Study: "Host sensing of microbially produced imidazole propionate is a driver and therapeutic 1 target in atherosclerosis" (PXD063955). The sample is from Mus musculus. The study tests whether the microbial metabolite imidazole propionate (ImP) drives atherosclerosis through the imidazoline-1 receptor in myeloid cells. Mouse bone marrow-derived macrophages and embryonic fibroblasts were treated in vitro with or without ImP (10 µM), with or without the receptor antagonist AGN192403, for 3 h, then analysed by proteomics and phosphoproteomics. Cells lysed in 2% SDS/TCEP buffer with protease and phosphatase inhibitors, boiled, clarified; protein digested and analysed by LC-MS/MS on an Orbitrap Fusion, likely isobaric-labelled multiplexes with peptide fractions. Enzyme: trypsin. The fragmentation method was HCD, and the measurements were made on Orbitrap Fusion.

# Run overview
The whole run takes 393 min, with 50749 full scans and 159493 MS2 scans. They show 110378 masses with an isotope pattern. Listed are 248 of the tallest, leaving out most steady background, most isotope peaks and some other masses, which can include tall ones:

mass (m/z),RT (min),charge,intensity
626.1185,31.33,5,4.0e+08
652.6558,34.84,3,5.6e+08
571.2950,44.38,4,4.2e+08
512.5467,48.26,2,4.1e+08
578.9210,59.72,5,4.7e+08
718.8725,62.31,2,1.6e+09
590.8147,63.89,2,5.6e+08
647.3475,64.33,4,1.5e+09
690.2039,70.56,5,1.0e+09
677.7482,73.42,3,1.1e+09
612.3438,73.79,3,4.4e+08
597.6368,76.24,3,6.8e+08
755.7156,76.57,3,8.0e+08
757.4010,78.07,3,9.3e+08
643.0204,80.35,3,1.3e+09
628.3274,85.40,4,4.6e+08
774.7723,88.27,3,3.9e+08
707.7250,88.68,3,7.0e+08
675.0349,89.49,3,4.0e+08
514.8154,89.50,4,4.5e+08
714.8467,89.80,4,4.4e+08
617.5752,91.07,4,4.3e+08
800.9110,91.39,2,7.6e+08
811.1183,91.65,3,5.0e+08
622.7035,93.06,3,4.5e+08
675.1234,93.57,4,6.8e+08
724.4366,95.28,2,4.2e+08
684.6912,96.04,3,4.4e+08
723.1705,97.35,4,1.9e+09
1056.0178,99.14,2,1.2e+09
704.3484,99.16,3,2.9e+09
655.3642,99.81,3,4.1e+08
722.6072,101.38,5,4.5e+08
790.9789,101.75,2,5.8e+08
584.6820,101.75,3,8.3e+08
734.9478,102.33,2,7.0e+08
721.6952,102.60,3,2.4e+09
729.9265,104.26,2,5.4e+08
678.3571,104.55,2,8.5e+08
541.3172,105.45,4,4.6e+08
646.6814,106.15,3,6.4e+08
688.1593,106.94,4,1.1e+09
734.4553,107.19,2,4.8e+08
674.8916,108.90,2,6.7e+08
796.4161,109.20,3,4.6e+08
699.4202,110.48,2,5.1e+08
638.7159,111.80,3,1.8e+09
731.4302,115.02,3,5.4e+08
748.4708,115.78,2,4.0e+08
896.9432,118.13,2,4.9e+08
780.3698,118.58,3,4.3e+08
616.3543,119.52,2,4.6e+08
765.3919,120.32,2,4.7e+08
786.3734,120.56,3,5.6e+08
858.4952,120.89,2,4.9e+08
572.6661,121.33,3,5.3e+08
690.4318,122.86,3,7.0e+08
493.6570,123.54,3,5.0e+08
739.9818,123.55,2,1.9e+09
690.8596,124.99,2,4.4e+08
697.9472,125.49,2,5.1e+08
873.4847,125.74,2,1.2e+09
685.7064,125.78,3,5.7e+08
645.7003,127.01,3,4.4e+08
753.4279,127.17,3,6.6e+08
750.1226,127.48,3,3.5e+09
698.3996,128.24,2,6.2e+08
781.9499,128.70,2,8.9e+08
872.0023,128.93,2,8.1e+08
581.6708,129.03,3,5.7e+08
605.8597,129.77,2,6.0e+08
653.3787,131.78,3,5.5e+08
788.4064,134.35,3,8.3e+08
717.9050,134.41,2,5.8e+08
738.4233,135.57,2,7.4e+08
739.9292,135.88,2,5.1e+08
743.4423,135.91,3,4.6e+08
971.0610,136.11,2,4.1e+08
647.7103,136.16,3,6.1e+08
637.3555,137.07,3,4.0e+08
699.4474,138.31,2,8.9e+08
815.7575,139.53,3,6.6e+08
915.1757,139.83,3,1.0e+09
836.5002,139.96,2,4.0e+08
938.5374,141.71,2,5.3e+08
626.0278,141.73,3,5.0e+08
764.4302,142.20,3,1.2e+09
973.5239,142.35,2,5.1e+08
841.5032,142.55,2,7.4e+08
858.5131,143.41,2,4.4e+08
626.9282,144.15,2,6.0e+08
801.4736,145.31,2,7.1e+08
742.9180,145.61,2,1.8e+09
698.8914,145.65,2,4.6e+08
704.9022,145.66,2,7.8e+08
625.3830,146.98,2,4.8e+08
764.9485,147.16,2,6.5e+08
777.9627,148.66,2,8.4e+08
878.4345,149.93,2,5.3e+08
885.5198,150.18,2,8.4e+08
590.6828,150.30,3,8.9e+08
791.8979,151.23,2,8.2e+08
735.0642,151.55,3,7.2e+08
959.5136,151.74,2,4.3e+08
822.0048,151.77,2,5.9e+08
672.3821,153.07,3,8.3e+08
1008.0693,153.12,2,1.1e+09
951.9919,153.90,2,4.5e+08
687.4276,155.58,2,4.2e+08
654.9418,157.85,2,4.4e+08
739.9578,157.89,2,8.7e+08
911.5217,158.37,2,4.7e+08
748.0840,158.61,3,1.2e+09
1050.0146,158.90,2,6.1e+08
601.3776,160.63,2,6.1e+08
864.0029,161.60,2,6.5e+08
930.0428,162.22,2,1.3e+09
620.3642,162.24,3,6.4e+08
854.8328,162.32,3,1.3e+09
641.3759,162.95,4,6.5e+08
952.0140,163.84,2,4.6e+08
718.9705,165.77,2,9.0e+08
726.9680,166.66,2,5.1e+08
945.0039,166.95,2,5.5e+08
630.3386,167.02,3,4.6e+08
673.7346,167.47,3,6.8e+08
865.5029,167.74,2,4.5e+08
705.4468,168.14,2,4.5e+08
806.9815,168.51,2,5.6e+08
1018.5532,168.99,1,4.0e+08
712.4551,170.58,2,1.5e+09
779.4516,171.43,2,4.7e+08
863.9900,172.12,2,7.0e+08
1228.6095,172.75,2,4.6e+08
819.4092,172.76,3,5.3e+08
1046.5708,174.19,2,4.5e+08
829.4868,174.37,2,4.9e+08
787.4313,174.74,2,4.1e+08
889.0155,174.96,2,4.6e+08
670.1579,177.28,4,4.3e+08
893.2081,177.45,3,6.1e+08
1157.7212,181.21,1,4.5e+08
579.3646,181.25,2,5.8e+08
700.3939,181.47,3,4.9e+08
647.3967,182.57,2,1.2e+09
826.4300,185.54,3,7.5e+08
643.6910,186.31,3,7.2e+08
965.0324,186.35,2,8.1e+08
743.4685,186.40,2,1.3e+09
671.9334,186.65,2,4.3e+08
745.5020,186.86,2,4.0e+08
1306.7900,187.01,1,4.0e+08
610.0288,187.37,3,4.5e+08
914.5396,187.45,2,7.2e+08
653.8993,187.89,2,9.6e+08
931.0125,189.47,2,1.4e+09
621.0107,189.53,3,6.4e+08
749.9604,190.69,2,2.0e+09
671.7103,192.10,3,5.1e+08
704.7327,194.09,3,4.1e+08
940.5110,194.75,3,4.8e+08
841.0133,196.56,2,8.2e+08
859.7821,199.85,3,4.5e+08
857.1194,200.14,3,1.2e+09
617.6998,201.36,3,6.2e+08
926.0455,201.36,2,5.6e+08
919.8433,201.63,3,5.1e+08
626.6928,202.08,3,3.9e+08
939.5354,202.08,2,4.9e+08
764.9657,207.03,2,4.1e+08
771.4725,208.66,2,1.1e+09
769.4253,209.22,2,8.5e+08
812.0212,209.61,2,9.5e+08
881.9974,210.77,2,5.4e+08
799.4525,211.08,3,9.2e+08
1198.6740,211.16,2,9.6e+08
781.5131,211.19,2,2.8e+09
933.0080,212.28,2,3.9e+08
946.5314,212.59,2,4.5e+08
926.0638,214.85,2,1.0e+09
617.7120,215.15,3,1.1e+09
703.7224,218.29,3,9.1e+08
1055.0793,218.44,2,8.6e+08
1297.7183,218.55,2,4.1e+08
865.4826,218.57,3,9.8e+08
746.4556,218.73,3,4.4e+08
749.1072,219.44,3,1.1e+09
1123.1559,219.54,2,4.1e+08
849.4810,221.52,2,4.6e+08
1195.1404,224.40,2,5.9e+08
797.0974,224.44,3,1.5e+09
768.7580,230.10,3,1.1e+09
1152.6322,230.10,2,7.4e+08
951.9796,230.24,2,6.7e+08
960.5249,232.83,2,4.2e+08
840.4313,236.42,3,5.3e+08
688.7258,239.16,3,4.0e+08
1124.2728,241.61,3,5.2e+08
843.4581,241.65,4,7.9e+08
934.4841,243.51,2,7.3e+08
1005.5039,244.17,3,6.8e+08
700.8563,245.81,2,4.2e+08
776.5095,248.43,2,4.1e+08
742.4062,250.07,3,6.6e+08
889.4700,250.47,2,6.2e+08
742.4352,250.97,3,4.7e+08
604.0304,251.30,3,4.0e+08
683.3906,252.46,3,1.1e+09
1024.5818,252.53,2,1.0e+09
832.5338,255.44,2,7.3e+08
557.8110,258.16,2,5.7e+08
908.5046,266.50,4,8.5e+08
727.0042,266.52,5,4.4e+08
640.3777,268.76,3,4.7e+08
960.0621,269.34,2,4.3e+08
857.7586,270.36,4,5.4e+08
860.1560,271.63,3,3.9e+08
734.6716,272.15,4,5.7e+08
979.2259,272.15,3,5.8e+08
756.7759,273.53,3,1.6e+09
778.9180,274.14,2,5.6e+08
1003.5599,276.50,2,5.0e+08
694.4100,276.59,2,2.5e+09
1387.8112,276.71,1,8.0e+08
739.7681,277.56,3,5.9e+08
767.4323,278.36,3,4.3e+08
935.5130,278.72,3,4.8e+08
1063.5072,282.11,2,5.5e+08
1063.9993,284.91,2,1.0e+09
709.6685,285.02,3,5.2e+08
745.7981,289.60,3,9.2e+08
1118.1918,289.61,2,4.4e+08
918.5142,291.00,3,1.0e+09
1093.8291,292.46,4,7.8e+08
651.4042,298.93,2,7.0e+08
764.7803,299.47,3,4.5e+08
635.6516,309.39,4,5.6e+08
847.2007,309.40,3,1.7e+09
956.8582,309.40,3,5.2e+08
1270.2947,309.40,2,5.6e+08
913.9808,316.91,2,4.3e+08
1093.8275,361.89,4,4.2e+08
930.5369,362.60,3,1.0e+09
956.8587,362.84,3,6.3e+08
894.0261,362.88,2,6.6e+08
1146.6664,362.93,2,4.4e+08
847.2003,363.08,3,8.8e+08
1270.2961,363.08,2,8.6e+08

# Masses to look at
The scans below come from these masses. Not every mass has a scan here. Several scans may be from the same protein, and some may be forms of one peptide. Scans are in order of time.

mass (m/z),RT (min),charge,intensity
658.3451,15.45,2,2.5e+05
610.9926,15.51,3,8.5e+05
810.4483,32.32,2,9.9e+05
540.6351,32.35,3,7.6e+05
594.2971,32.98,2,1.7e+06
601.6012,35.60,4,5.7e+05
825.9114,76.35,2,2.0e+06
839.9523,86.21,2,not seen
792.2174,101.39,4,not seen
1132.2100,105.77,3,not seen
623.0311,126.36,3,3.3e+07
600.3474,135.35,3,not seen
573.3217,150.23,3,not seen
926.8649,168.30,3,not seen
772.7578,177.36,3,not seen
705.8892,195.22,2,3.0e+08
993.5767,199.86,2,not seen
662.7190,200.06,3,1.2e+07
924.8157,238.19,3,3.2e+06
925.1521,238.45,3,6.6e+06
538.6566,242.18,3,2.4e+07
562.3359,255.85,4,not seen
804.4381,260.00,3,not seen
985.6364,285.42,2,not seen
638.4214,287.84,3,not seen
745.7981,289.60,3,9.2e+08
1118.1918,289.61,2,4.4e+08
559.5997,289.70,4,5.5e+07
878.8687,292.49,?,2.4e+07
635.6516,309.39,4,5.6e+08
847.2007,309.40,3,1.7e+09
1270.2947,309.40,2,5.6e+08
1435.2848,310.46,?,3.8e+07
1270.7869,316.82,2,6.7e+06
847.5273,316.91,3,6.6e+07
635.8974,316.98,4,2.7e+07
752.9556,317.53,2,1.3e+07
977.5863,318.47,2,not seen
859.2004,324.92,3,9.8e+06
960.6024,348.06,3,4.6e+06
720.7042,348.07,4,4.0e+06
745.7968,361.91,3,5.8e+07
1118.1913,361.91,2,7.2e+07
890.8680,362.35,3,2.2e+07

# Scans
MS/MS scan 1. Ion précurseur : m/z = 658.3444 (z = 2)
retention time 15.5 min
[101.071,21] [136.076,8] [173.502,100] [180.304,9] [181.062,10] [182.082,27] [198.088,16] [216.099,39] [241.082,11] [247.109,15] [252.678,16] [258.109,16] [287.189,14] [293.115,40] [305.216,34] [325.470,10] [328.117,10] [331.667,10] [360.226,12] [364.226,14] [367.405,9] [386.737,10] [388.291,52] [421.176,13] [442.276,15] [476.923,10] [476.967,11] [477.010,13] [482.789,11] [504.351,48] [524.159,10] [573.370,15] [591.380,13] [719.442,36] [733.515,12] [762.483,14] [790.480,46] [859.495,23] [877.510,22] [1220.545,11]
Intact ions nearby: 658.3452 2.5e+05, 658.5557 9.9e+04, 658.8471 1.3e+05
What each peak is:
101.071 → Q immonium
136.076 → Y immonium
182.082 → y1+
293.115 → y2-H2O+
305.216 → tag ion
360.226 → b4++
386.737 → b5-H2O++
421.176 → y3-H2O+
504.351 → b2+
573.370 → b3-H2O+
591.380 → b3+
719.442 → b4+
762.483 → a5+
790.480 → b5+
859.495 → b6-H2O+
877.510 → b6+
Rank 1: K[TMTpro]ASQASQEY 90%

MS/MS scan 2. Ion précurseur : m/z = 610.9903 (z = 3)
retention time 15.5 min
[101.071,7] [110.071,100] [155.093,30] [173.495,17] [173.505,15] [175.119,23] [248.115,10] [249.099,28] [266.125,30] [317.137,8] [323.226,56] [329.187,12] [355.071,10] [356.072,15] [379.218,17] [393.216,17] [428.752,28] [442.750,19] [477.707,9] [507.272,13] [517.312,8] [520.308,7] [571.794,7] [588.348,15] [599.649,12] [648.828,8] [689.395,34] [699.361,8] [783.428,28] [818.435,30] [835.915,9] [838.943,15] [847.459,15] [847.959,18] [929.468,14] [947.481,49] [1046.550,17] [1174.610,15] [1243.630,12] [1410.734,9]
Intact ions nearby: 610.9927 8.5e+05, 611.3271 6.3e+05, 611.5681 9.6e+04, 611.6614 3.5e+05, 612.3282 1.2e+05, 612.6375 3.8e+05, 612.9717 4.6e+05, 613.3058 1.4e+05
What each peak is:
101.071 → Q immonium
110.071 → H immonium
175.119 → y1+
329.187 → b3++
393.216 → b4++
442.750 → b5++
507.272 → b6++
517.312 → y4+
571.794 → b7++
588.348 → y5+
648.828 → b9-H2O++
689.395 → y6+
699.361 → b10-H2O++
818.435 → y7+
929.468 → y8-H2O+
947.481 → y8+
1046.550 → y9+
1174.610 → y10+
1243.630 → b8+
Rank 1: [TMTpro]-HQSQVEETATLQR 99%

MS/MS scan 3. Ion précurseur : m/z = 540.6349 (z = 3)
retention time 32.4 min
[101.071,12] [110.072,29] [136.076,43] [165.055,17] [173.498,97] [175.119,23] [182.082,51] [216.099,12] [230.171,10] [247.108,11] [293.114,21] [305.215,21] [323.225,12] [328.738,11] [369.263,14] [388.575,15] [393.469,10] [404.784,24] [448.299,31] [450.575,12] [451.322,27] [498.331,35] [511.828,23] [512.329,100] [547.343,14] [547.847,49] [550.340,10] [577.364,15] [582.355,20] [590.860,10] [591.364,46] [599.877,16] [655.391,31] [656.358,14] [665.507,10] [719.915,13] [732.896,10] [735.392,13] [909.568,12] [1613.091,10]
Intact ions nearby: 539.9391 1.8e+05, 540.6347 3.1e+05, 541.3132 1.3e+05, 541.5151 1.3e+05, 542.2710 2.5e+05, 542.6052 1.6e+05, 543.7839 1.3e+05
What each peak is:
101.071 → Q immonium
136.076 → Y immonium
182.082 → y1+
216.099 → int SQ
293.114 → y2-H2O+
305.215 → tag ion
369.263 → b1++
404.784 → b2++
448.299 → b3++
512.329 → b4++
547.847 → b5++
582.355 → b6-H2O++
591.364 → b6++
655.391 → b7++
719.915 → b8++
Rank 1: [TMTpro]-K[TMTpro]ASQASQEY 99%

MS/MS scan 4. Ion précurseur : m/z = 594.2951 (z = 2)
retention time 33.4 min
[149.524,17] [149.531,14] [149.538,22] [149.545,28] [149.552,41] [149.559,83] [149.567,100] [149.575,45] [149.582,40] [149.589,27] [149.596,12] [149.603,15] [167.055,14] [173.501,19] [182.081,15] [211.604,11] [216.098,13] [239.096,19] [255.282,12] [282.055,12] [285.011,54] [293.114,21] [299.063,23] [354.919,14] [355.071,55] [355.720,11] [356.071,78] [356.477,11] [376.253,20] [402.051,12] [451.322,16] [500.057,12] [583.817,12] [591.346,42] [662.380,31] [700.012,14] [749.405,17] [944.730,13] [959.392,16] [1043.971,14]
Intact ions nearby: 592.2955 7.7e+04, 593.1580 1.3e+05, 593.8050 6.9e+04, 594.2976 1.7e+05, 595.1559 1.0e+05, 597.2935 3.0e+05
Against scan 1, this peptide measures about 128.10 Da lighter. The peaks in common include scan 1's y1+. Shifted by that mass: that scan's b2+ to 376.253 (b1+ here), b4+ to 591.346 (b3+ here), b5+ to 662.380 (b4+ here), b6+ to 749.405 (b5+ here).
What each peak is:
182.081 → y1+
293.114 → y2-H2O+
376.253 → b1+
591.346 → b3+
662.380 → b4+
749.405 → b5+
Rank 1: [TMTpro]-ASQASQEY 90%

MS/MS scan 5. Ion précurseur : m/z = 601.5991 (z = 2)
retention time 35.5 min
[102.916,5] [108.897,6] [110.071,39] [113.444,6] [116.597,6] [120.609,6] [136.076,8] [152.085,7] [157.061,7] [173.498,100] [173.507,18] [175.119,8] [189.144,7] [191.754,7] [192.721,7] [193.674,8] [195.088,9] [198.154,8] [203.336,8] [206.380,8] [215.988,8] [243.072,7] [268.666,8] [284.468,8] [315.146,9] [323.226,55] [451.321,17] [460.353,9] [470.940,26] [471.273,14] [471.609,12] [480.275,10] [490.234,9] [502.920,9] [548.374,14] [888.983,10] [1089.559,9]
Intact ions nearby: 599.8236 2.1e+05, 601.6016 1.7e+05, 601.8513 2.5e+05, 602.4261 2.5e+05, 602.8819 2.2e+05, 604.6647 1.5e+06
What each peak is: none made
Rank 1: not identified

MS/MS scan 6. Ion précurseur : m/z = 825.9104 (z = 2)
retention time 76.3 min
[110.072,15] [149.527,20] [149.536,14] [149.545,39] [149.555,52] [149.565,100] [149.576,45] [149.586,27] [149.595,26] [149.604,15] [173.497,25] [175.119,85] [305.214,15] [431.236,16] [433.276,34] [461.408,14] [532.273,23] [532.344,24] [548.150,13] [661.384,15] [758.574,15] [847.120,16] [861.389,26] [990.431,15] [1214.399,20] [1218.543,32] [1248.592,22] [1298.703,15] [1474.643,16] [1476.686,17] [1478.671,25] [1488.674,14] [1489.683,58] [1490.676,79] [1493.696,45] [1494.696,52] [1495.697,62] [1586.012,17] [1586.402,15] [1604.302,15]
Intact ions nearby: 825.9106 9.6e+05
What each peak is:
175.119 → y1+
305.214 → tag ion
433.276 → b1+
532.273 → y4+
532.344 → b2+
661.384 → b3+
861.389 → y7+
990.431 → y8+
1218.543 → y10+
1248.592 → b8+
1476.686 → b10+
Rank 1: [TMTpro]-QVEEAEEEIDR 99%

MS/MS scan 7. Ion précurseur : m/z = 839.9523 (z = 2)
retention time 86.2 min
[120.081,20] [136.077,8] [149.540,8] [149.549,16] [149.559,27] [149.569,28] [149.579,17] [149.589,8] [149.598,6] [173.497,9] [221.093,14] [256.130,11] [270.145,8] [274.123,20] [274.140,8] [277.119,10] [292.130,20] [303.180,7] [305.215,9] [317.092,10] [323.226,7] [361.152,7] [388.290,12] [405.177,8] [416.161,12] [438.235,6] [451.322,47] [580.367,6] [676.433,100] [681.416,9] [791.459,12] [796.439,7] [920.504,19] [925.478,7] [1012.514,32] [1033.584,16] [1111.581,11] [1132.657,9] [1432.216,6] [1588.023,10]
What each peak is:
256.130 → int SSV-H2O
274.123 → b2+
274.140 → int SSV
305.215 → tag ion
361.152 → b3+
451.322 → y1+
676.433 → y3+
791.459 → y4+
920.504 → y5+
1033.584 → y6+
1132.657 → y7+
Rank 1: LC[Carbamidomethyl]SSVVIEDPQK[TMTpro] 99%

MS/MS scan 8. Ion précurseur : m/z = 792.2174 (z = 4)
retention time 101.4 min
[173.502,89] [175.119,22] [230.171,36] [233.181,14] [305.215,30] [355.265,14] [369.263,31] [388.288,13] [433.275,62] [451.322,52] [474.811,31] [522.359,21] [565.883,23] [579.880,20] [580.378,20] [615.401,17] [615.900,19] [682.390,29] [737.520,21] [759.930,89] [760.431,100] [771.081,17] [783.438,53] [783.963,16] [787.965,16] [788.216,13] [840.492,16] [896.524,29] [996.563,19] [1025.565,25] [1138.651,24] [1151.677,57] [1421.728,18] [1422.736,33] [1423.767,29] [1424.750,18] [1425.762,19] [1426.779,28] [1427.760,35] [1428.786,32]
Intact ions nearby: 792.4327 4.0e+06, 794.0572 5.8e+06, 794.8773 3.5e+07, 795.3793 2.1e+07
What each peak is:
305.215 → tag ion
369.263 → b1++
451.322 → y1+
474.811 → b3++
579.880 → b5++
580.378 → b5++ M+1
615.401 → b6++
615.900 → b6++ M+1
737.520 → b1+
Rank 1: [TMTpro]-K[TMTpro]PNPLANSNTSGYSELK[TMTpro]K[TMTpro] at M+1 85%

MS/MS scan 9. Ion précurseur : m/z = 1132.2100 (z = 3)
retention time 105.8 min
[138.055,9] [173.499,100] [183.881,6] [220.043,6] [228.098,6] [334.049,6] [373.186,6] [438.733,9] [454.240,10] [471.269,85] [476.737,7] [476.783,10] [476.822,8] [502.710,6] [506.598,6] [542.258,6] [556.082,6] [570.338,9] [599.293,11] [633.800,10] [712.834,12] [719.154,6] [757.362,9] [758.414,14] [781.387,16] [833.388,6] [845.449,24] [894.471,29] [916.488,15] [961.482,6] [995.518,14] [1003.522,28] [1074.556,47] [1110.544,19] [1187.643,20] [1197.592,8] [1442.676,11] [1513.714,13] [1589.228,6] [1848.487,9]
What each peak is:
454.240 → y5-NH3+
471.269 → y5+
570.338 → y6+
758.414 → y8+
781.387 → b5+
845.449 → y9+
894.471 → b6+
916.488 → y10+
995.518 → b7+
1003.522 → y11+
1074.556 → y12+
1110.544 → b8+
1187.643 → y13+
1442.676 → b12+
1513.714 → b13+
Rank 1: [TMTpro]-AGC[Carbamidomethyl]STITDSSSAASTSSSSSAIASASSTVPAGAR 90%

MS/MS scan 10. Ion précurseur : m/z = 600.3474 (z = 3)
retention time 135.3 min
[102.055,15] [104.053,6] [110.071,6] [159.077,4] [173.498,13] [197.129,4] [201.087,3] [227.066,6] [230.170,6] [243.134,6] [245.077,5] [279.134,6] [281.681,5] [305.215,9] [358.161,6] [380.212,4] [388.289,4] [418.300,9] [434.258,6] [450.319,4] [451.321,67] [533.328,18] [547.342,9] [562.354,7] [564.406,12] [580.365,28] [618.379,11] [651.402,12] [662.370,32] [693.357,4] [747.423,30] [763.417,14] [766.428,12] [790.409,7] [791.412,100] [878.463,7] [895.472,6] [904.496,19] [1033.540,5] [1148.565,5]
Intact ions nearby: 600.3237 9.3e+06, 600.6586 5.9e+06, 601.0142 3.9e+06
What each peak is:
102.055 → E immonium
104.053 → M immonium
305.215 → tag ion
434.258 → b1+
451.321 → y1+
547.342 → b2+
564.406 → y2+
618.379 → b3+
747.423 → b4+
878.463 → b5+
Rank 1: [TMTpro]-ELAEMQTQLK[TMTpro] 99%
Looks chimeric with: [TMTpro]-LDEELEDAEK[TMTpro] (3+), giving b2+ 533.328, y2+ 580.365, y3+ 651.402, b3+ 662.370, y4+ 766.428, b4+ 791.412, y5+ 895.472, b5+ 904.496, b6+ 1033.540, b7+ 1148.565

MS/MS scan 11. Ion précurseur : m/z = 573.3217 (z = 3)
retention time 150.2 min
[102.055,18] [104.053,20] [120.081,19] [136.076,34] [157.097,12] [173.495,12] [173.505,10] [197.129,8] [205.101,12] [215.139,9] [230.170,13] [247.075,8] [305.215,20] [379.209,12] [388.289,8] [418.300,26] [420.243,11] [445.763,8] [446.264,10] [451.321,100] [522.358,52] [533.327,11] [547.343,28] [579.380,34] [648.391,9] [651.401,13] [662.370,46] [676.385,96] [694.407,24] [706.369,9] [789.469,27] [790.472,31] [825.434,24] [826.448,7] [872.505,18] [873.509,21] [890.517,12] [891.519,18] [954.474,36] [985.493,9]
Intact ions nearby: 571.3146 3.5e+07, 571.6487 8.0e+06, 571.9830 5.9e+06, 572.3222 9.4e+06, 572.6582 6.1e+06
What each peak is:
102.055 → E immonium
136.076 → Y immonium
305.215 → tag ion
420.243 → b1+
451.321 → y1+
522.358 → y2+
533.327 → b2+
651.401 → y3+
662.370 → b3+
825.434 → b4+
954.474 → b5+
Rank 1: [TMTpro]-DLEYELEAK[TMTpro] 99%

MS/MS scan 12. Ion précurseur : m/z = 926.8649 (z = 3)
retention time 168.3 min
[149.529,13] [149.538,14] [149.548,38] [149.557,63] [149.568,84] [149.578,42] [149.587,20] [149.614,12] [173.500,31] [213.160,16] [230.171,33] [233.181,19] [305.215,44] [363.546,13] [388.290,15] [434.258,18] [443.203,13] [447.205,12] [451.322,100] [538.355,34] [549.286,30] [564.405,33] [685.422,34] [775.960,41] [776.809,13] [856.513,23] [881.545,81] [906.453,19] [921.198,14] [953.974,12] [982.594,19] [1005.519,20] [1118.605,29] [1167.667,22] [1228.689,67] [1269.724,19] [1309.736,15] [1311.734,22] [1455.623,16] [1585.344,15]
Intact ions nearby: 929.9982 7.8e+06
What each peak is:
305.215 → tag ion
434.258 → b1+
451.322 → y1+
549.286 → b2+
564.405 → y2+
775.960 → b8++
856.513 → y4+
906.453 → b5+
921.198 → prec-NH3+++
1005.519 → b6+
1118.605 → b7+
1228.689 → y7+
Rank 1: [TMTpro]-EDQQTVLK[TMTpro]PQFYEIK[TMTpro] 99%

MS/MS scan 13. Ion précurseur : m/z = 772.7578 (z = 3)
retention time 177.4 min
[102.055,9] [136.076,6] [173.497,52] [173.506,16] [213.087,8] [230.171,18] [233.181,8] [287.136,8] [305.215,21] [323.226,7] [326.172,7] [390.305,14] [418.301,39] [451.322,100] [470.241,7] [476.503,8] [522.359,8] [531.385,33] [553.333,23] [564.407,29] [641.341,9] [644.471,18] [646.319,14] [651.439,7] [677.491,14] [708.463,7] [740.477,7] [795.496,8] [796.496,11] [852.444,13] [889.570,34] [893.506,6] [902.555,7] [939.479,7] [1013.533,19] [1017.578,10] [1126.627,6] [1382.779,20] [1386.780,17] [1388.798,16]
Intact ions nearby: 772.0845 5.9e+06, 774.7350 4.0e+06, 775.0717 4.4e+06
What each peak is:
305.215 → tag ion
326.172 → int PDL
451.322 → y1+
553.333 → b2+
564.407 → y2+
677.491 → y3+
852.444 → b5+
889.570 → y5+
939.479 → b6+
Rank 1: [TMTpro]-TFPSDSSTQATPDLLK[TMTpro] 90%
Looks chimeric with: [TMTpro]-LLLEEDENEESGSIK[TMTpro] (3+), giving b2+ 531.385, b3+ 644.471, y3+ 651.439, y4+ 708.463, y5+ 795.496, b5+ 902.555, b6+ 1017.578

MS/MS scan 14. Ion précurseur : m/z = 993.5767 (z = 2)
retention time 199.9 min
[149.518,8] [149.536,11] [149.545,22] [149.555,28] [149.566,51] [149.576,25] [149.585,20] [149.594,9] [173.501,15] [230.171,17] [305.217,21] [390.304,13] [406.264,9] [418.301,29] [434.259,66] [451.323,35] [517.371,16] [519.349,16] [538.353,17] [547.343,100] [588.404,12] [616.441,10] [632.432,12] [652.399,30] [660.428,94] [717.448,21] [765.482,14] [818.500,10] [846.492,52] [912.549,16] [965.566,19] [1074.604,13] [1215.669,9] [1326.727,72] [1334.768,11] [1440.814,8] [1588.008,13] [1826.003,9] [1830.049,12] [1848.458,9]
What each peak is:
305.217 → tag ion
406.264 → a1+
434.259 → b1+
451.323 → y1+
519.349 → a2+
538.353 → y2+
547.343 → b2+
632.432 → a3+
652.399 → y3+
660.428 → b3+
765.482 → y4+
912.549 → y5+
1074.604 → b7+
1326.727 → y9+
1334.768 → b9+
Rank 1: [TMTpro]-EIIPTSEFINSK[TMTpro] 99%

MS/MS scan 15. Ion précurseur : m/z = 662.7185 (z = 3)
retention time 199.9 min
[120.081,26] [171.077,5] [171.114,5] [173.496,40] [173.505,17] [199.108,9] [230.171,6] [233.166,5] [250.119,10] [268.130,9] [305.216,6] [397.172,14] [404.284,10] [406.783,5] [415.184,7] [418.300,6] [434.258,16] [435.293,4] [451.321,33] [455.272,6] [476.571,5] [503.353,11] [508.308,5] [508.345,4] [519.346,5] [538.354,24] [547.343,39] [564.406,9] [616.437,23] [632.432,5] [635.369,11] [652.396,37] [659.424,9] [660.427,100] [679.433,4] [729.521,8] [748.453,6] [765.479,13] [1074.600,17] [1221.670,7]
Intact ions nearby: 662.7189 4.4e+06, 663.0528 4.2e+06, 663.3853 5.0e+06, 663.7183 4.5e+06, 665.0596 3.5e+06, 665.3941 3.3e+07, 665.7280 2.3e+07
Same neutral mass as scan 14, at another charge and at about the same time. The peaks in common include scan 14's b1+, b2+, b3+, b7+, y1+, y2+, y3+ and y4+.
What each peak is:
120.081 → F immonium
171.114 → int PT-CO
199.108 → int PT
305.216 → tag ion
415.184 → int PTSE
434.258 → b1+
451.321 → y1+
519.346 → a2+
538.354 → y2+
547.343 → b2+
632.432 → a3+
635.369 → y3-NH3+
652.396 → y3+
660.427 → b3+
748.453 → y4-NH3+
765.479 → y4+
1074.600 → b7+
1221.670 → b8+
Rank 1: [TMTpro]-EIIPTSEFINSK[TMTpro] 99%

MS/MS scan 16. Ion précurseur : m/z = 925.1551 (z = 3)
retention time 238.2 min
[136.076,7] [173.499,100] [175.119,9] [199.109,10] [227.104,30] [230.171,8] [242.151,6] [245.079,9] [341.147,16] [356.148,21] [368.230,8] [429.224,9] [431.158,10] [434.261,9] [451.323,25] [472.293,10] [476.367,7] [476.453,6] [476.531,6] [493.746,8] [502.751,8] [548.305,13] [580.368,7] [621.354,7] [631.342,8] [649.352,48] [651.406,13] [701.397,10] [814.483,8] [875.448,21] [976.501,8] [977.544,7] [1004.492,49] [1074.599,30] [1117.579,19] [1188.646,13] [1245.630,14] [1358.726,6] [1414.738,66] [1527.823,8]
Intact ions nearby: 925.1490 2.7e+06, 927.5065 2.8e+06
What each peak is:
136.076 → Y immonium
175.119 → y1+
199.109 → int TP
227.104 → int PE
242.151 → int LQ
341.147 → int PEN
356.148 → int PEE
368.230 → y3-NH3+
434.261 → b1+
472.293 → y4+
548.305 → b2+
621.354 → a3+
631.342 → b3-H2O+
649.352 → b3+
701.397 → y6+
814.483 → y7+
875.448 → b5+
976.501 → a6+
977.544 → y8+
1004.492 → b6+
1074.599 → y9+
1117.579 → b7+
1188.646 → y10+
1245.630 → b8+
1358.726 → b9+
1414.738 → y12+
1527.823 → y13+
Rank 1: [TMTpro]-ENTPEELQLPENPYLQTSPLR at M+1 99%

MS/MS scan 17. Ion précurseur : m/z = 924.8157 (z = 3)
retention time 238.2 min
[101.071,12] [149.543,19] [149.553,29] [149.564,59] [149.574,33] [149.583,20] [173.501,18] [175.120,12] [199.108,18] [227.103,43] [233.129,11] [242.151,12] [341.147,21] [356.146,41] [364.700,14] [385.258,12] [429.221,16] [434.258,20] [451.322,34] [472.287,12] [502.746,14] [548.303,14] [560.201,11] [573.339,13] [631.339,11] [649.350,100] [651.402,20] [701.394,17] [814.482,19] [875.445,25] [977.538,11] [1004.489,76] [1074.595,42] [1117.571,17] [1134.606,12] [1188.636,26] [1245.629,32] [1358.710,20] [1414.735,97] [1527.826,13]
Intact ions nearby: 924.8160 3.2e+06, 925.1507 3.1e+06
What each peak is:
101.071 → Q immonium
175.120 → y1+
199.108 → int TP
227.103 → int PE
242.151 → int LQ
341.147 → int PEN
356.146 → int PEE
385.258 → y3+
434.258 → b1+
472.287 → y4+
548.303 → b2+
573.339 → y5+
631.339 → b3-H2O+
649.350 → b3+
701.394 → y6+
814.482 → y7+
875.445 → b5+
977.538 → y8+
1004.489 → b6+
1074.595 → y9+
1117.571 → b7+
1188.636 → y10+
1245.629 → b8+
1358.710 → b9+
1414.735 → y12+
1527.826 → y13+
Rank 1: [TMTpro]-ENTPEELQLPENPYLQTSPLR 99%

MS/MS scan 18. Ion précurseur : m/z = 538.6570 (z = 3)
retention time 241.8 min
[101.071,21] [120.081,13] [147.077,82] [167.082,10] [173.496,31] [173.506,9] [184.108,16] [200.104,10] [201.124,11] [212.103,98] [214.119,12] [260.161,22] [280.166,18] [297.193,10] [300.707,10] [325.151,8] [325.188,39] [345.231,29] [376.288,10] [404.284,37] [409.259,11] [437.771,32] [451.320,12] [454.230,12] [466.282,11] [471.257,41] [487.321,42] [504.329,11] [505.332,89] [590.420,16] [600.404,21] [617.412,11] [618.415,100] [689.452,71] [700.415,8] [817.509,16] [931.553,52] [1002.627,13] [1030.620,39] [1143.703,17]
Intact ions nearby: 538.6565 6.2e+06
What each peak is:
101.071 → Q immonium
147.077 → y1+
184.108 → int PN-CO
200.104 → int AQ
212.103 → int PN
214.119 → int GGV
260.161 → y2+
325.188 → int LPN
376.288 → a1+
404.284 → b1+
454.230 → y4-NH3+
471.257 → y4+
487.321 → b2-H2O+
505.332 → b2+
590.420 → a3+
600.404 → b3-H2O+
618.415 → b3+
689.452 → b4+
817.509 → b5+
931.553 → b7+
1002.627 → a8+
1030.620 → b8+
1143.703 → b9+
Rank 1: [TMTpro]-VTIAQGGVLPNIQ 99%

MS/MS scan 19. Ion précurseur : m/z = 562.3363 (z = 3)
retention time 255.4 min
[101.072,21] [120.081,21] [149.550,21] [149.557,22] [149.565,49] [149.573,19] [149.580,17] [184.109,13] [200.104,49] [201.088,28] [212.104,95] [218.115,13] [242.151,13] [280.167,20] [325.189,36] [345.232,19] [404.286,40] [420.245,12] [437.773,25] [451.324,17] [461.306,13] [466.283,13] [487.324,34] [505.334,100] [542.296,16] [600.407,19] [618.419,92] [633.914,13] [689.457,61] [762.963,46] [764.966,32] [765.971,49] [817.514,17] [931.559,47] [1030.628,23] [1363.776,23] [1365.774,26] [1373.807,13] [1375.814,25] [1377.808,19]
Against scan 18, the neutral mass is about 71.04 Da heavier. Shared peaks include that scan's b1+, b2+, b3+, b4+, b5+, b7+ and b8+. Moved by the same mass: that scan's y1+ to 218.115 (y2+ here), y4+ to 542.296 (y5+ here).
What each peak is:
101.072 → Q immonium
200.104 → y2-H2O+
201.088 → y2-NH3+
218.115 → y2+
325.189 → int LPN
404.286 → b1+
487.324 → b2-H2O+
505.334 → b2+
542.296 → y5+
600.407 → b3-H2O+
618.419 → b3+
689.457 → b4+
817.514 → b5+
931.559 → b7+
1030.628 → b8+
Rank 1: [TMTpro]-VTIAQGGVLPNIQA 99%

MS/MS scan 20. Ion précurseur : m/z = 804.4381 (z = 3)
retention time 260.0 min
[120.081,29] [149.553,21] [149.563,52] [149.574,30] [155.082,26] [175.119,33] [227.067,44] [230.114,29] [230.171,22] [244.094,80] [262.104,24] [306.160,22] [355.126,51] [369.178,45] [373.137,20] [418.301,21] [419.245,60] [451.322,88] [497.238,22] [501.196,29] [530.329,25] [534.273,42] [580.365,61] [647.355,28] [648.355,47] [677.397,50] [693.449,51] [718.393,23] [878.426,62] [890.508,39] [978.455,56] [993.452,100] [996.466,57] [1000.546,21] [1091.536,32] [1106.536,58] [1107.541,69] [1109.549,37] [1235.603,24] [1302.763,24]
What each peak is:
369.178 → int PGVD
451.322 → y1+
497.238 → int PGVDQ
580.365 → y2+
648.355 → b3+
693.449 → y3+
978.455 → b6-H2O+
996.466 → b6+
1091.536 → b7-H2O+
1109.549 → b7+
1302.763 → y9+
Rank 1: [TMTpro]-DIDTC[Carbamidomethyl]SIPGVDQLIEK[TMTpro] 90%

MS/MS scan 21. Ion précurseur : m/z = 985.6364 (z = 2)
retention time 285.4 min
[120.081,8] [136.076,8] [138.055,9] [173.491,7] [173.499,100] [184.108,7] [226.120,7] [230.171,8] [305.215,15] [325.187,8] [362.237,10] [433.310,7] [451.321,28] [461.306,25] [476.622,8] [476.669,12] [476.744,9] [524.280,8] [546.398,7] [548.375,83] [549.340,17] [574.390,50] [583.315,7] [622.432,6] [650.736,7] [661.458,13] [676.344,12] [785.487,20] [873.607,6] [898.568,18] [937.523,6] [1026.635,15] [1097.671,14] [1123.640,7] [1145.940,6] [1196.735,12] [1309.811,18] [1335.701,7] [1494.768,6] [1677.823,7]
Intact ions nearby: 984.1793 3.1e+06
What each peak is:
305.215 → tag ion
325.187 → int LPN
362.237 → b1+
433.310 → a2+
451.321 → y1+
461.306 → b2+
546.398 → a3+
548.375 → y2+
574.390 → b3+
661.458 → y3+
785.487 → b5+
873.607 → y5+
898.568 → b6+
1026.635 → b7+
1097.671 → b8+
1196.735 → b9+
1309.811 → b10+
Rank 1: [TMTpro]-GVLPNIQAVLLPK[TMTpro] 99%

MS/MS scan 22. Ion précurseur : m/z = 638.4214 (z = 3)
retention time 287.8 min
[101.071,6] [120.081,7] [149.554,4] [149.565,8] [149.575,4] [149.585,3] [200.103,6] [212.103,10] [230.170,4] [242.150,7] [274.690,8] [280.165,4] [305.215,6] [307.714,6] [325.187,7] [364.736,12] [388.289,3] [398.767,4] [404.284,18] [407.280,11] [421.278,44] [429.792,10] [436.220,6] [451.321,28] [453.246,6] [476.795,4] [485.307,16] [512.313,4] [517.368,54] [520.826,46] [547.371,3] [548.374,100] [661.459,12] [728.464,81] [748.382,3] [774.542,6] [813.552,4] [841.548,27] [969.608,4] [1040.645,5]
Compared with scan 21, this peptide measures about 57.02 Da lighter. Shared peaks include scan 21's y1+, y2+ and y3+. Shifted by that mass: that scan's b2+ to 404.284 (b1+ here), b3+ to 517.368 (b2+ here), b5+ to 728.464 (b4+ here), b6+ to 841.548 (b5+ here), b7+ to 969.608 (b6+ here).
What each peak is:
101.071 → Q immonium
200.103 → int QA
212.103 → int PN
242.150 → int IQ
274.690 → y2++
305.215 → tag ion
325.187 → int LPN
404.284 → b1+
451.321 → y1+
453.246 → int PNIQ
517.368 → b2+
548.374 → y2+
661.459 → y3+
728.464 → b4+
774.542 → y4+
813.552 → a5+
841.548 → b5+
969.608 → b6+
1040.645 → b7+
Rank 1: [TMTpro]-VLPNIQAVLLPK[TMTpro] 99%

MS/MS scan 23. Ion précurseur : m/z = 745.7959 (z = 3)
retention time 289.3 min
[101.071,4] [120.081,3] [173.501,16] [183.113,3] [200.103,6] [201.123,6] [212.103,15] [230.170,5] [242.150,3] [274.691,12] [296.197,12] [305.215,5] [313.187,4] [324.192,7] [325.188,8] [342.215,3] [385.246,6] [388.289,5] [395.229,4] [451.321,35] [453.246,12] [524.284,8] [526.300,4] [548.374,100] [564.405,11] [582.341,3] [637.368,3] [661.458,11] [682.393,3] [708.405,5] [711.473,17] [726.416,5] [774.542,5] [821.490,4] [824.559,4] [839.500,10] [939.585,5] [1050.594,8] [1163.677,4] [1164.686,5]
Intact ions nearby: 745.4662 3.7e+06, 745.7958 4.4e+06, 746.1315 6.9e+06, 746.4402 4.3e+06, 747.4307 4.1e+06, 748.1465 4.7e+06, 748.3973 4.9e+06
Against scan 21, this peptide measures about 265.11 Da heavier. Recurring here: scan 21's y1+, y2+ and y3+. Moved by the same mass: scan 21's b2+ to 726.416 (b8+ here), b3+ to 839.500 (b9+ here), b5+ to 1050.594 (b11+ here), b6+ to 1163.677 (b12+ here).
What each peak is:
101.071 → Q immonium
183.113 → b2-H2O+
200.103 → int AQ
201.123 → b2+
212.103 → int PN
242.150 → int IQ
274.691 → y2++
296.197 → b3-H2O+
305.215 → tag ion
313.187 → int IAQ
325.188 → int LPN
385.246 → b4+
451.321 → y1+
453.246 → int PNIQ
524.284 → int PNIQA
548.374 → y2+
661.458 → y3+
708.405 → b8-H2O+
726.416 → b8+
774.542 → y4+
821.490 → b9-H2O+
839.500 → b9+
1050.594 → b11+
1163.677 → b12+
1164.686 → b12+ M+1
Rank 1: VTIAQGGVLPNIQAVLLPK[TMTpro] 99%

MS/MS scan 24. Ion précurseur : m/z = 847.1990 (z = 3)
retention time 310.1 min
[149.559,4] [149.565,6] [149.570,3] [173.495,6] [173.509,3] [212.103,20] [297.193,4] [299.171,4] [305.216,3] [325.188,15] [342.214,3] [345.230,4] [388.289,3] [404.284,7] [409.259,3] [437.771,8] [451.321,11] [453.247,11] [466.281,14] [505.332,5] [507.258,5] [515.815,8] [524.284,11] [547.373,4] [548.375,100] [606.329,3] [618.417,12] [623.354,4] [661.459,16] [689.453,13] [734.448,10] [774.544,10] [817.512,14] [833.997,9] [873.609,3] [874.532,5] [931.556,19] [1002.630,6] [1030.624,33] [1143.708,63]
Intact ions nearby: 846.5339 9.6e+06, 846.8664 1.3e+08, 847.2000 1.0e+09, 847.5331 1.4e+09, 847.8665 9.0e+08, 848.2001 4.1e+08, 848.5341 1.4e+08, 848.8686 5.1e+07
Against scan 23, this peptide measures about 304.21 Da heavier. Recurring here: scan 23's y1+, y2+, y3+ and y4+. Shifted by that mass: that scan's b2+ to 505.332, b4+ to 689.453, b8+ to 1030.624, b9+ to 1143.708.
What each peak is:
212.103 → int PN
299.171 → int QAV
305.216 → tag ion
325.188 → int LPN
404.284 → b1+
451.321 → y1+
453.247 → int PNIQ
505.332 → b2+
524.284 → int PNIQA
548.375 → y2+
618.417 → b3+
623.354 → int PNIQAV
661.459 → y3+
689.453 → b4+
774.544 → y4+
817.512 → b5+
873.609 → y5+
874.532 → b6+
931.556 → b7+
1002.630 → a8+
1030.624 → b8+
1143.708 → b9+
Rank 1: [TMTpro]-VTIAQGGVLPNIQAVLLPK[TMTpro] 99%

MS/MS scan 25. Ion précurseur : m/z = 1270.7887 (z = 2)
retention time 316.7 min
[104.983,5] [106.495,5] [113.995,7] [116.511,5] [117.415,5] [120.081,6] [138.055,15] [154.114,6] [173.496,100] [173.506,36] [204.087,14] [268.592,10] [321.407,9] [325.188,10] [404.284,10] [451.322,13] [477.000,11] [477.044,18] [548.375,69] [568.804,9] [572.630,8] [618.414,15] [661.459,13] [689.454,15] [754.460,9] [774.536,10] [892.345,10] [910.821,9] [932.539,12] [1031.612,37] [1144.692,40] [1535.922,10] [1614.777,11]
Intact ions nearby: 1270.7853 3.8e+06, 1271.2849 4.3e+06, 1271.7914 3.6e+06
Against scan 24, the neutral mass is about 0.99 Da heavier. Shared peaks include that scan's b1+, b3+, b4+, y1+, y2+, y3+ and y4+. Moved by the same mass: scan 24's b7+ to 932.539, b8+ to 1031.612, b9+ to 1144.692.
What each peak is:
325.188 → int LPN
404.284 → b1+
451.322 → y1+
548.375 → y2+
618.414 → b3+
661.459 → y3+
689.454 → b4+
774.536 → y4+
932.539 → b7+
1031.612 → b8+
1144.692 → b9+
Rank 1: [TMTpro]-VTIAQ[Deamidated]GGVLPNIQAVLLPK[TMTpro] 95%

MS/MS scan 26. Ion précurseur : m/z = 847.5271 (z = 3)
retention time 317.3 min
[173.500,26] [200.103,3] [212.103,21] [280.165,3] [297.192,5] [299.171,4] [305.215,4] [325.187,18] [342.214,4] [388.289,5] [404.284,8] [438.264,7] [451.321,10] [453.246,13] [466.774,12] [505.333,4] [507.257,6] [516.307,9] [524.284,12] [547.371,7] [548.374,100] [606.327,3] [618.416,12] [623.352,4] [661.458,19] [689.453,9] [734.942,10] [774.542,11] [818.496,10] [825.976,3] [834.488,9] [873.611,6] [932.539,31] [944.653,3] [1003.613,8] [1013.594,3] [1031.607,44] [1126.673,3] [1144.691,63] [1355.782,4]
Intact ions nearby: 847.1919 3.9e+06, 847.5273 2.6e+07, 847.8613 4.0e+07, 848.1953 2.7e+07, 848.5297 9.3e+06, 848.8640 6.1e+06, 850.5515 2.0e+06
The same neutral mass as scan 25, at another charge. Shared peaks include that scan's b4+, b7+, b8+, b9+, y1+, y2+, y3+ and y4+.
What each peak is:
200.103 → int QA
212.103 → int PN
299.171 → int QAV
305.215 → tag ion
325.187 → int LPN
404.284 → b1+
451.321 → y1+
453.246 → int PNIQ
505.333 → b2+
524.284 → int PNIQA
548.374 → y2+
618.416 → b3+
623.352 → int PNIQAV
661.458 → y3+
689.453 → b4+
774.542 → y4+
818.496 → b5+
873.611 → y5+
932.539 → b7+
944.653 → y6+
1003.613 → a8+
1013.594 → b8-H2O+
1031.607 → b8+
1126.673 → b9-H2O+
1144.691 → b9+
1355.782 → b11+
Rank 1: [TMTpro]-VTIAQ[Deamidated]GGVLPNIQAVLLPK[TMTpro] 99%

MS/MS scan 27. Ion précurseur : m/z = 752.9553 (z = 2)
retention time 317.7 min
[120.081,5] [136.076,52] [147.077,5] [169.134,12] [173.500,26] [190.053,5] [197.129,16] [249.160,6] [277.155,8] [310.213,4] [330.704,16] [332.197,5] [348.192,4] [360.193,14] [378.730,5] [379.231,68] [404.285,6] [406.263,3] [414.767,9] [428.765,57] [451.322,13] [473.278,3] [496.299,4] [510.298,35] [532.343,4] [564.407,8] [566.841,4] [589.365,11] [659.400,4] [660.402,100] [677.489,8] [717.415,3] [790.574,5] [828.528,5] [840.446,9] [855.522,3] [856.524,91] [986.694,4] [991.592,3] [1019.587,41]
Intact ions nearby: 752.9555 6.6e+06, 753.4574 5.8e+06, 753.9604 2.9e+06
What each peak is:
136.076 → Y immonium
169.134 → int PV-CO
197.129 → int PV
249.160 → int YL-CO
277.155 → int YL
348.192 → int YLA
360.193 → int PVY
404.285 → b1+
473.278 → int PVYL
532.343 → b3+
589.365 → b4+
660.402 → b5+
828.528 → a7+
856.524 → b7+
991.592 → a8+
1019.587 → b8+
Rank 1: [TMTpro]-VGAGAPVYLAAVL 99%

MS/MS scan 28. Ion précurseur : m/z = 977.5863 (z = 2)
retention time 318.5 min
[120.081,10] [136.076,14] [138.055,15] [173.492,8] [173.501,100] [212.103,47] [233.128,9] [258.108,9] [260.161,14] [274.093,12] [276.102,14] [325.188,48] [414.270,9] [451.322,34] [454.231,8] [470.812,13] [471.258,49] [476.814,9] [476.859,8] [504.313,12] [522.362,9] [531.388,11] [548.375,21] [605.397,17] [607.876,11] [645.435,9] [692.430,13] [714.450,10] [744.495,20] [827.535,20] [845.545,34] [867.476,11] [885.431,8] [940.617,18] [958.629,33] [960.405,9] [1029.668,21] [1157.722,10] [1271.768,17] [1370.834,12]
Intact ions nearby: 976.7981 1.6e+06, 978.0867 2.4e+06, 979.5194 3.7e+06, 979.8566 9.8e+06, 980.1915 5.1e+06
Relative to scan 18, the neutral mass is about 340.21 Da heavier. Recurring here: that scan's y2+ and y4+. Shifted by that mass: that scan's b1+ to 744.495 (b5+ here), b2+ to 845.545 (b6+ here), b3+ to 958.629 (b7+ here), b4+ to 1029.668 (b8+ here), b5+ to 1157.722 (b9+ here).
What each peak is:
260.161 → y2+
325.188 → int LPN
454.231 → y4-NH3+
471.258 → y4+
531.388 → b2+
744.495 → b5+
827.535 → b6-H2O+
845.545 → b6+
940.617 → b7-H2O+
958.629 → b7+
1029.668 → b8+
1157.722 → b9+
1271.768 → b11+
1370.834 → b12+
Rank 1: [TMTpro]-LLGGVTIAQGGVLPNIQ 99%

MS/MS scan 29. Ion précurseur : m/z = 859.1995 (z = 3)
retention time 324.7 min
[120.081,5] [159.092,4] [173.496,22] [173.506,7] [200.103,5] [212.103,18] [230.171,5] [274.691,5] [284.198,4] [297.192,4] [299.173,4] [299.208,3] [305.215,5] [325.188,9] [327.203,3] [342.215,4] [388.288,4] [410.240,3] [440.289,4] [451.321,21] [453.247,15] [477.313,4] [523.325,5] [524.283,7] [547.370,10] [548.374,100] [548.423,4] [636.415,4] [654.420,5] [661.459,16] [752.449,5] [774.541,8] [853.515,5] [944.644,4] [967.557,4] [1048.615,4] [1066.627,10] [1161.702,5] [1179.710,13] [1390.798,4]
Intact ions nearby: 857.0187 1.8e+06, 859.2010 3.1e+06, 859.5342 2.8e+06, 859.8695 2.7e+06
Relative to scan 24, the neutral mass is about 36.00 Da heavier. The peaks in common include that scan's y1+, y2+, y3+ and y4+. Shifted by that mass: scan 24's b1+ to 440.289 (b5+ here), b3+ to 654.420 (b7+ here), b5+ to 853.515 (b9+ here), b7+ to 967.557 (b11+ here), b8+ to 1066.627 (b12+ here).
What each peak is:
200.103 → int AQ
212.103 → int PN
274.691 → y2++
284.198 → b3+
299.173 → int QAV
305.215 → tag ion
325.188 → int LPN
327.203 → int LGGV
440.289 → b5+
451.321 → y1+
453.247 → int PNIQ
523.325 → b6-H2O+
524.283 → int PNIQA
548.374 → y2+
636.415 → b7-H2O+
654.420 → b7+
661.459 → y3+
774.541 → y4+
853.515 → b9+
944.644 → y6+
967.557 → b11+
1048.615 → b12-H2O+
1066.627 → b12+
1161.702 → b13-H2O+
1179.710 → b13+
1390.798 → b15+
Rank 1: LLGGVTIAQGGVLPNIQAVLLPK[TMTpro] 99%

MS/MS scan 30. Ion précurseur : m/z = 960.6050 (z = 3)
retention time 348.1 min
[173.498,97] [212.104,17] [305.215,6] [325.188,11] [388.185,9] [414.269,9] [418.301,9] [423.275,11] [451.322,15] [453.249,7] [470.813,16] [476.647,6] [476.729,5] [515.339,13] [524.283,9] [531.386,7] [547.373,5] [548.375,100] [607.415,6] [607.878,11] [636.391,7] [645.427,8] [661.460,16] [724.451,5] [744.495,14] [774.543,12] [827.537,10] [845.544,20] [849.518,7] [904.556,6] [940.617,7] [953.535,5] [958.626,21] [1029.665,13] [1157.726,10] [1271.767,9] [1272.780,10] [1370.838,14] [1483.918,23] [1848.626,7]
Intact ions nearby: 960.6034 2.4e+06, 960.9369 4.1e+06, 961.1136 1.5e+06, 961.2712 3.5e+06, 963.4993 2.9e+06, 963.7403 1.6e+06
Against scan 29, this peptide measures about 304.22 Da heavier. The peaks in common include that scan's y1+, y2+, y3+ and y4+. Shifted by that mass: scan 29's b5+ to 744.495, b7+ to 958.626, b9+ to 1157.726, b11+ to 1271.767, b12+ to 1370.838.
What each peak is:
212.104 → int PN
305.215 → tag ion
325.188 → int LPN
418.301 → b1+
451.322 → y1+
453.249 → int PNIQ
524.283 → int PNIQA
531.386 → b2+
548.375 → y2+
645.427 → b4+
661.460 → y3+
744.495 → b5+
774.543 → y4+
827.537 → b6-H2O+
845.544 → b6+
940.617 → b7-H2O+
958.626 → b7+
1029.665 → b8+
1157.726 → b9+
1271.767 → b11+
1272.780 → b11+ M+1
1370.838 → b12+
1483.918 → b13+
Rank 1: [TMTpro]-LLGGVTIAQGGVLPNIQAVLLPK[TMTpro] 99%

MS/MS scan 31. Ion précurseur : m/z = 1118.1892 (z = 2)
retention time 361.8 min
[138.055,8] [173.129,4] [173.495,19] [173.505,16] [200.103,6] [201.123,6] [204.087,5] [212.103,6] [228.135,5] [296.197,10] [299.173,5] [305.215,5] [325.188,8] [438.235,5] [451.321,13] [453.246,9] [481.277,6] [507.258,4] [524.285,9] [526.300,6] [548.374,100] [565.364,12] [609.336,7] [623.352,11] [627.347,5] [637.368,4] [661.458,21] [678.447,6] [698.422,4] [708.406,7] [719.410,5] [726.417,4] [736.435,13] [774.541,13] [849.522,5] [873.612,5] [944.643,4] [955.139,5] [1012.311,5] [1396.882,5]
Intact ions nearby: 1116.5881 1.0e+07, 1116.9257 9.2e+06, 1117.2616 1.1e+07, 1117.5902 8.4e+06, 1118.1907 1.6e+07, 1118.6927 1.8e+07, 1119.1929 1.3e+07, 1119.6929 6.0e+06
Same neutral mass as scan 23, at another charge, but 72 min later. Recurring here: that scan's b2+, b8+, y1+, y2+, y3+ and y4+.
What each peak is:
173.129 → a2+
200.103 → int AQ
201.123 → b2+
212.103 → int PN
228.135 → int NI
296.197 → b3-H2O+
299.173 → int QAV
305.215 → tag ion
325.188 → int LPN
451.321 → y1+
453.246 → int PNIQ
524.285 → int PNIQA
548.374 → y2+
609.336 → b7-H2O+
623.352 → int PNIQAV
627.347 → b7+
661.458 → y3+
698.422 → a8+
708.406 → b8-H2O+
726.417 → b8+
774.541 → y4+
873.612 → y5+
944.643 → y6+
1396.882 → y10+
Rank 1: VTIAQGGVLPNIQAVLLPK[TMTpro] 99%

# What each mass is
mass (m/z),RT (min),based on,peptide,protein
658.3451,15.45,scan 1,K[TMTpro]ASQASQEY,H2ax
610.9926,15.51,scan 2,[TMTpro]-HQSQVEETATLQR,Cgnl1
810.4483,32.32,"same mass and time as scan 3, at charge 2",[TMTpro]-K[TMTpro]ASQASQEY,H2ax
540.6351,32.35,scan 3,[TMTpro]-K[TMTpro]ASQASQEY,H2ax
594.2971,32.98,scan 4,[TMTpro]-ASQASQEY,H2ax
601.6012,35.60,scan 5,no label,-
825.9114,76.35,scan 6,[TMTpro]-QVEEAEEEIDR,Cgnl1
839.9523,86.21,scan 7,LC[Carbamidomethyl]SSVVIEDPQK[TMTpro],Cgnl1
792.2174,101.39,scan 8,[TMTpro]-K[TMTpro]PNPLANSNTSGYSELK[TMTpro]K[TMTpro] at M+1,Trip12
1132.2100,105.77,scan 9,[TMTpro]-AGC[Carbamidomethyl]STITDSSSAASTSSSSSAIASASSTVPAGAR,Trip12
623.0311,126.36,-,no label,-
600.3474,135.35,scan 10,[TMTpro]-ELAEMQTQLK[TMTpro],Cgnl1
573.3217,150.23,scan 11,[TMTpro]-DLEYELEAK[TMTpro],Cgnl1
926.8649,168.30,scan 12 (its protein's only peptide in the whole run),[TMTpro]-EDQQTVLK[TMTpro]PQFYEIK[TMTpro],Nol10 (rests on one peptide)
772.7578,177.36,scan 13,[TMTpro]-TFPSDSSTQATPDLLK[TMTpro],Cgnl1
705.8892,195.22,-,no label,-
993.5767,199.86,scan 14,[TMTpro]-EIIPTSEFINSK[TMTpro],Trip12
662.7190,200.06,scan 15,[TMTpro]-EIIPTSEFINSK[TMTpro],Trip12
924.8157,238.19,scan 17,[TMTpro]-ENTPEELQLPENPYLQTSPLR,Cgnl1
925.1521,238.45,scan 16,[TMTpro]-ENTPEELQLPENPYLQTSPLR at M+1,Cgnl1
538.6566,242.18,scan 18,[TMTpro]-VTIAQGGVLPNIQ,H2ax (or a close relative)
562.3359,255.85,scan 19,[TMTpro]-VTIAQGGVLPNIQA,H2ax (or a close relative)
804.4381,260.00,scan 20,[TMTpro]-DIDTC[Carbamidomethyl]SIPGVDQLIEK[TMTpro],Cgnl1
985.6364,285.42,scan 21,[TMTpro]-GVLPNIQAVLLPK[TMTpro],H2ax (or a close relative)
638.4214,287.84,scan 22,[TMTpro]-VLPNIQAVLLPK[TMTpro],H2ax (or a close relative)
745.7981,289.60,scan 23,VTIAQGGVLPNIQAVLLPK[TMTpro],H2ax (or a close relative)
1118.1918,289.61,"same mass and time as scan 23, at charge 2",VTIAQGGVLPNIQAVLLPK[TMTpro],H2ax (or a close relative)
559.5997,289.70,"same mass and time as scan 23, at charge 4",VTIAQGGVLPNIQAVLLPK[TMTpro],H2ax (or a close relative)
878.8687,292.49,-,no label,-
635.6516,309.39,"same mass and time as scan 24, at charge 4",[TMTpro]-VTIAQGGVLPNIQAVLLPK[TMTpro],H2ax (or a close relative)
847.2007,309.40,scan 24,[TMTpro]-VTIAQGGVLPNIQAVLLPK[TMTpro],H2ax (or a close relative)
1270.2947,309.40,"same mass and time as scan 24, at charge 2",[TMTpro]-VTIAQGGVLPNIQAVLLPK[TMTpro],H2ax (or a close relative)
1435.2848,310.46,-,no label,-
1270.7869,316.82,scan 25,[TMTpro]-VTIAQ[Deamidated]GGVLPNIQAVLLPK[TMTpro],H2ax (or a close relative)
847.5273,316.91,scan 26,[TMTpro]-VTIAQ[Deamidated]GGVLPNIQAVLLPK[TMTpro],H2ax (or a close relative)
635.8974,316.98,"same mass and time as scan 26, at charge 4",[TMTpro]-VTIAQ[Deamidated]GGVLPNIQAVLLPK[TMTpro],H2ax (or a close relative)
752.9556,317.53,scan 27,[TMTpro]-VGAGAPVYLAAVL,H2ax (or a close relative)
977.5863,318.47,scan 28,[TMTpro]-LLGGVTIAQGGVLPNIQ,H2ax (or a close relative)
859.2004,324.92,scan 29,LLGGVTIAQGGVLPNIQAVLLPK[TMTpro],H2ax (or a close relative)
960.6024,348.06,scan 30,[TMTpro]-LLGGVTIAQGGVLPNIQAVLLPK[TMTpro],H2ax (or a close relative)
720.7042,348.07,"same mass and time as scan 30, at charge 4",[TMTpro]-LLGGVTIAQGGVLPNIQAVLLPK[TMTpro],H2ax (or a close relative)
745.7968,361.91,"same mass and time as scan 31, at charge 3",VTIAQGGVLPNIQAVLLPK[TMTpro],H2ax (or a close relative)
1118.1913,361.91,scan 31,VTIAQGGVLPNIQAVLLPK[TMTpro],H2ax (or a close relative)
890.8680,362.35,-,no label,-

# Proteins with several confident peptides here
- Scans 1, 3, 4, 18, 19, 21, 22, 23, 24, 25, 26, 27, 28, 29, 30 and 31: 10 peptides of Histone H2AX (H2ax, P27661). These scans cover residues 44-56, 97-119 and 135-143 of its 143 residues. 8 of the peptides could also come from a close relative.
- Scans 2, 6, 7, 10, 11, 13, 16, 17 and 20: 8 peptides of Cingulin-like protein 1 (Cgnl1, Q6AW69). These scans cover residues 96-116, 219-230, 345-360, 522-537, 654-666, 981-990, 1040-1048 and 1210-1220 of its 1297 residues.
- Scans 8, 9, 14 and 15: 3 peptides of E3 ubiquitin-protein ligase TRIP12 (Trip12, G5E870). These scans cover residues 188-221, 832-849 and 1529-1540 of its 2025 residues.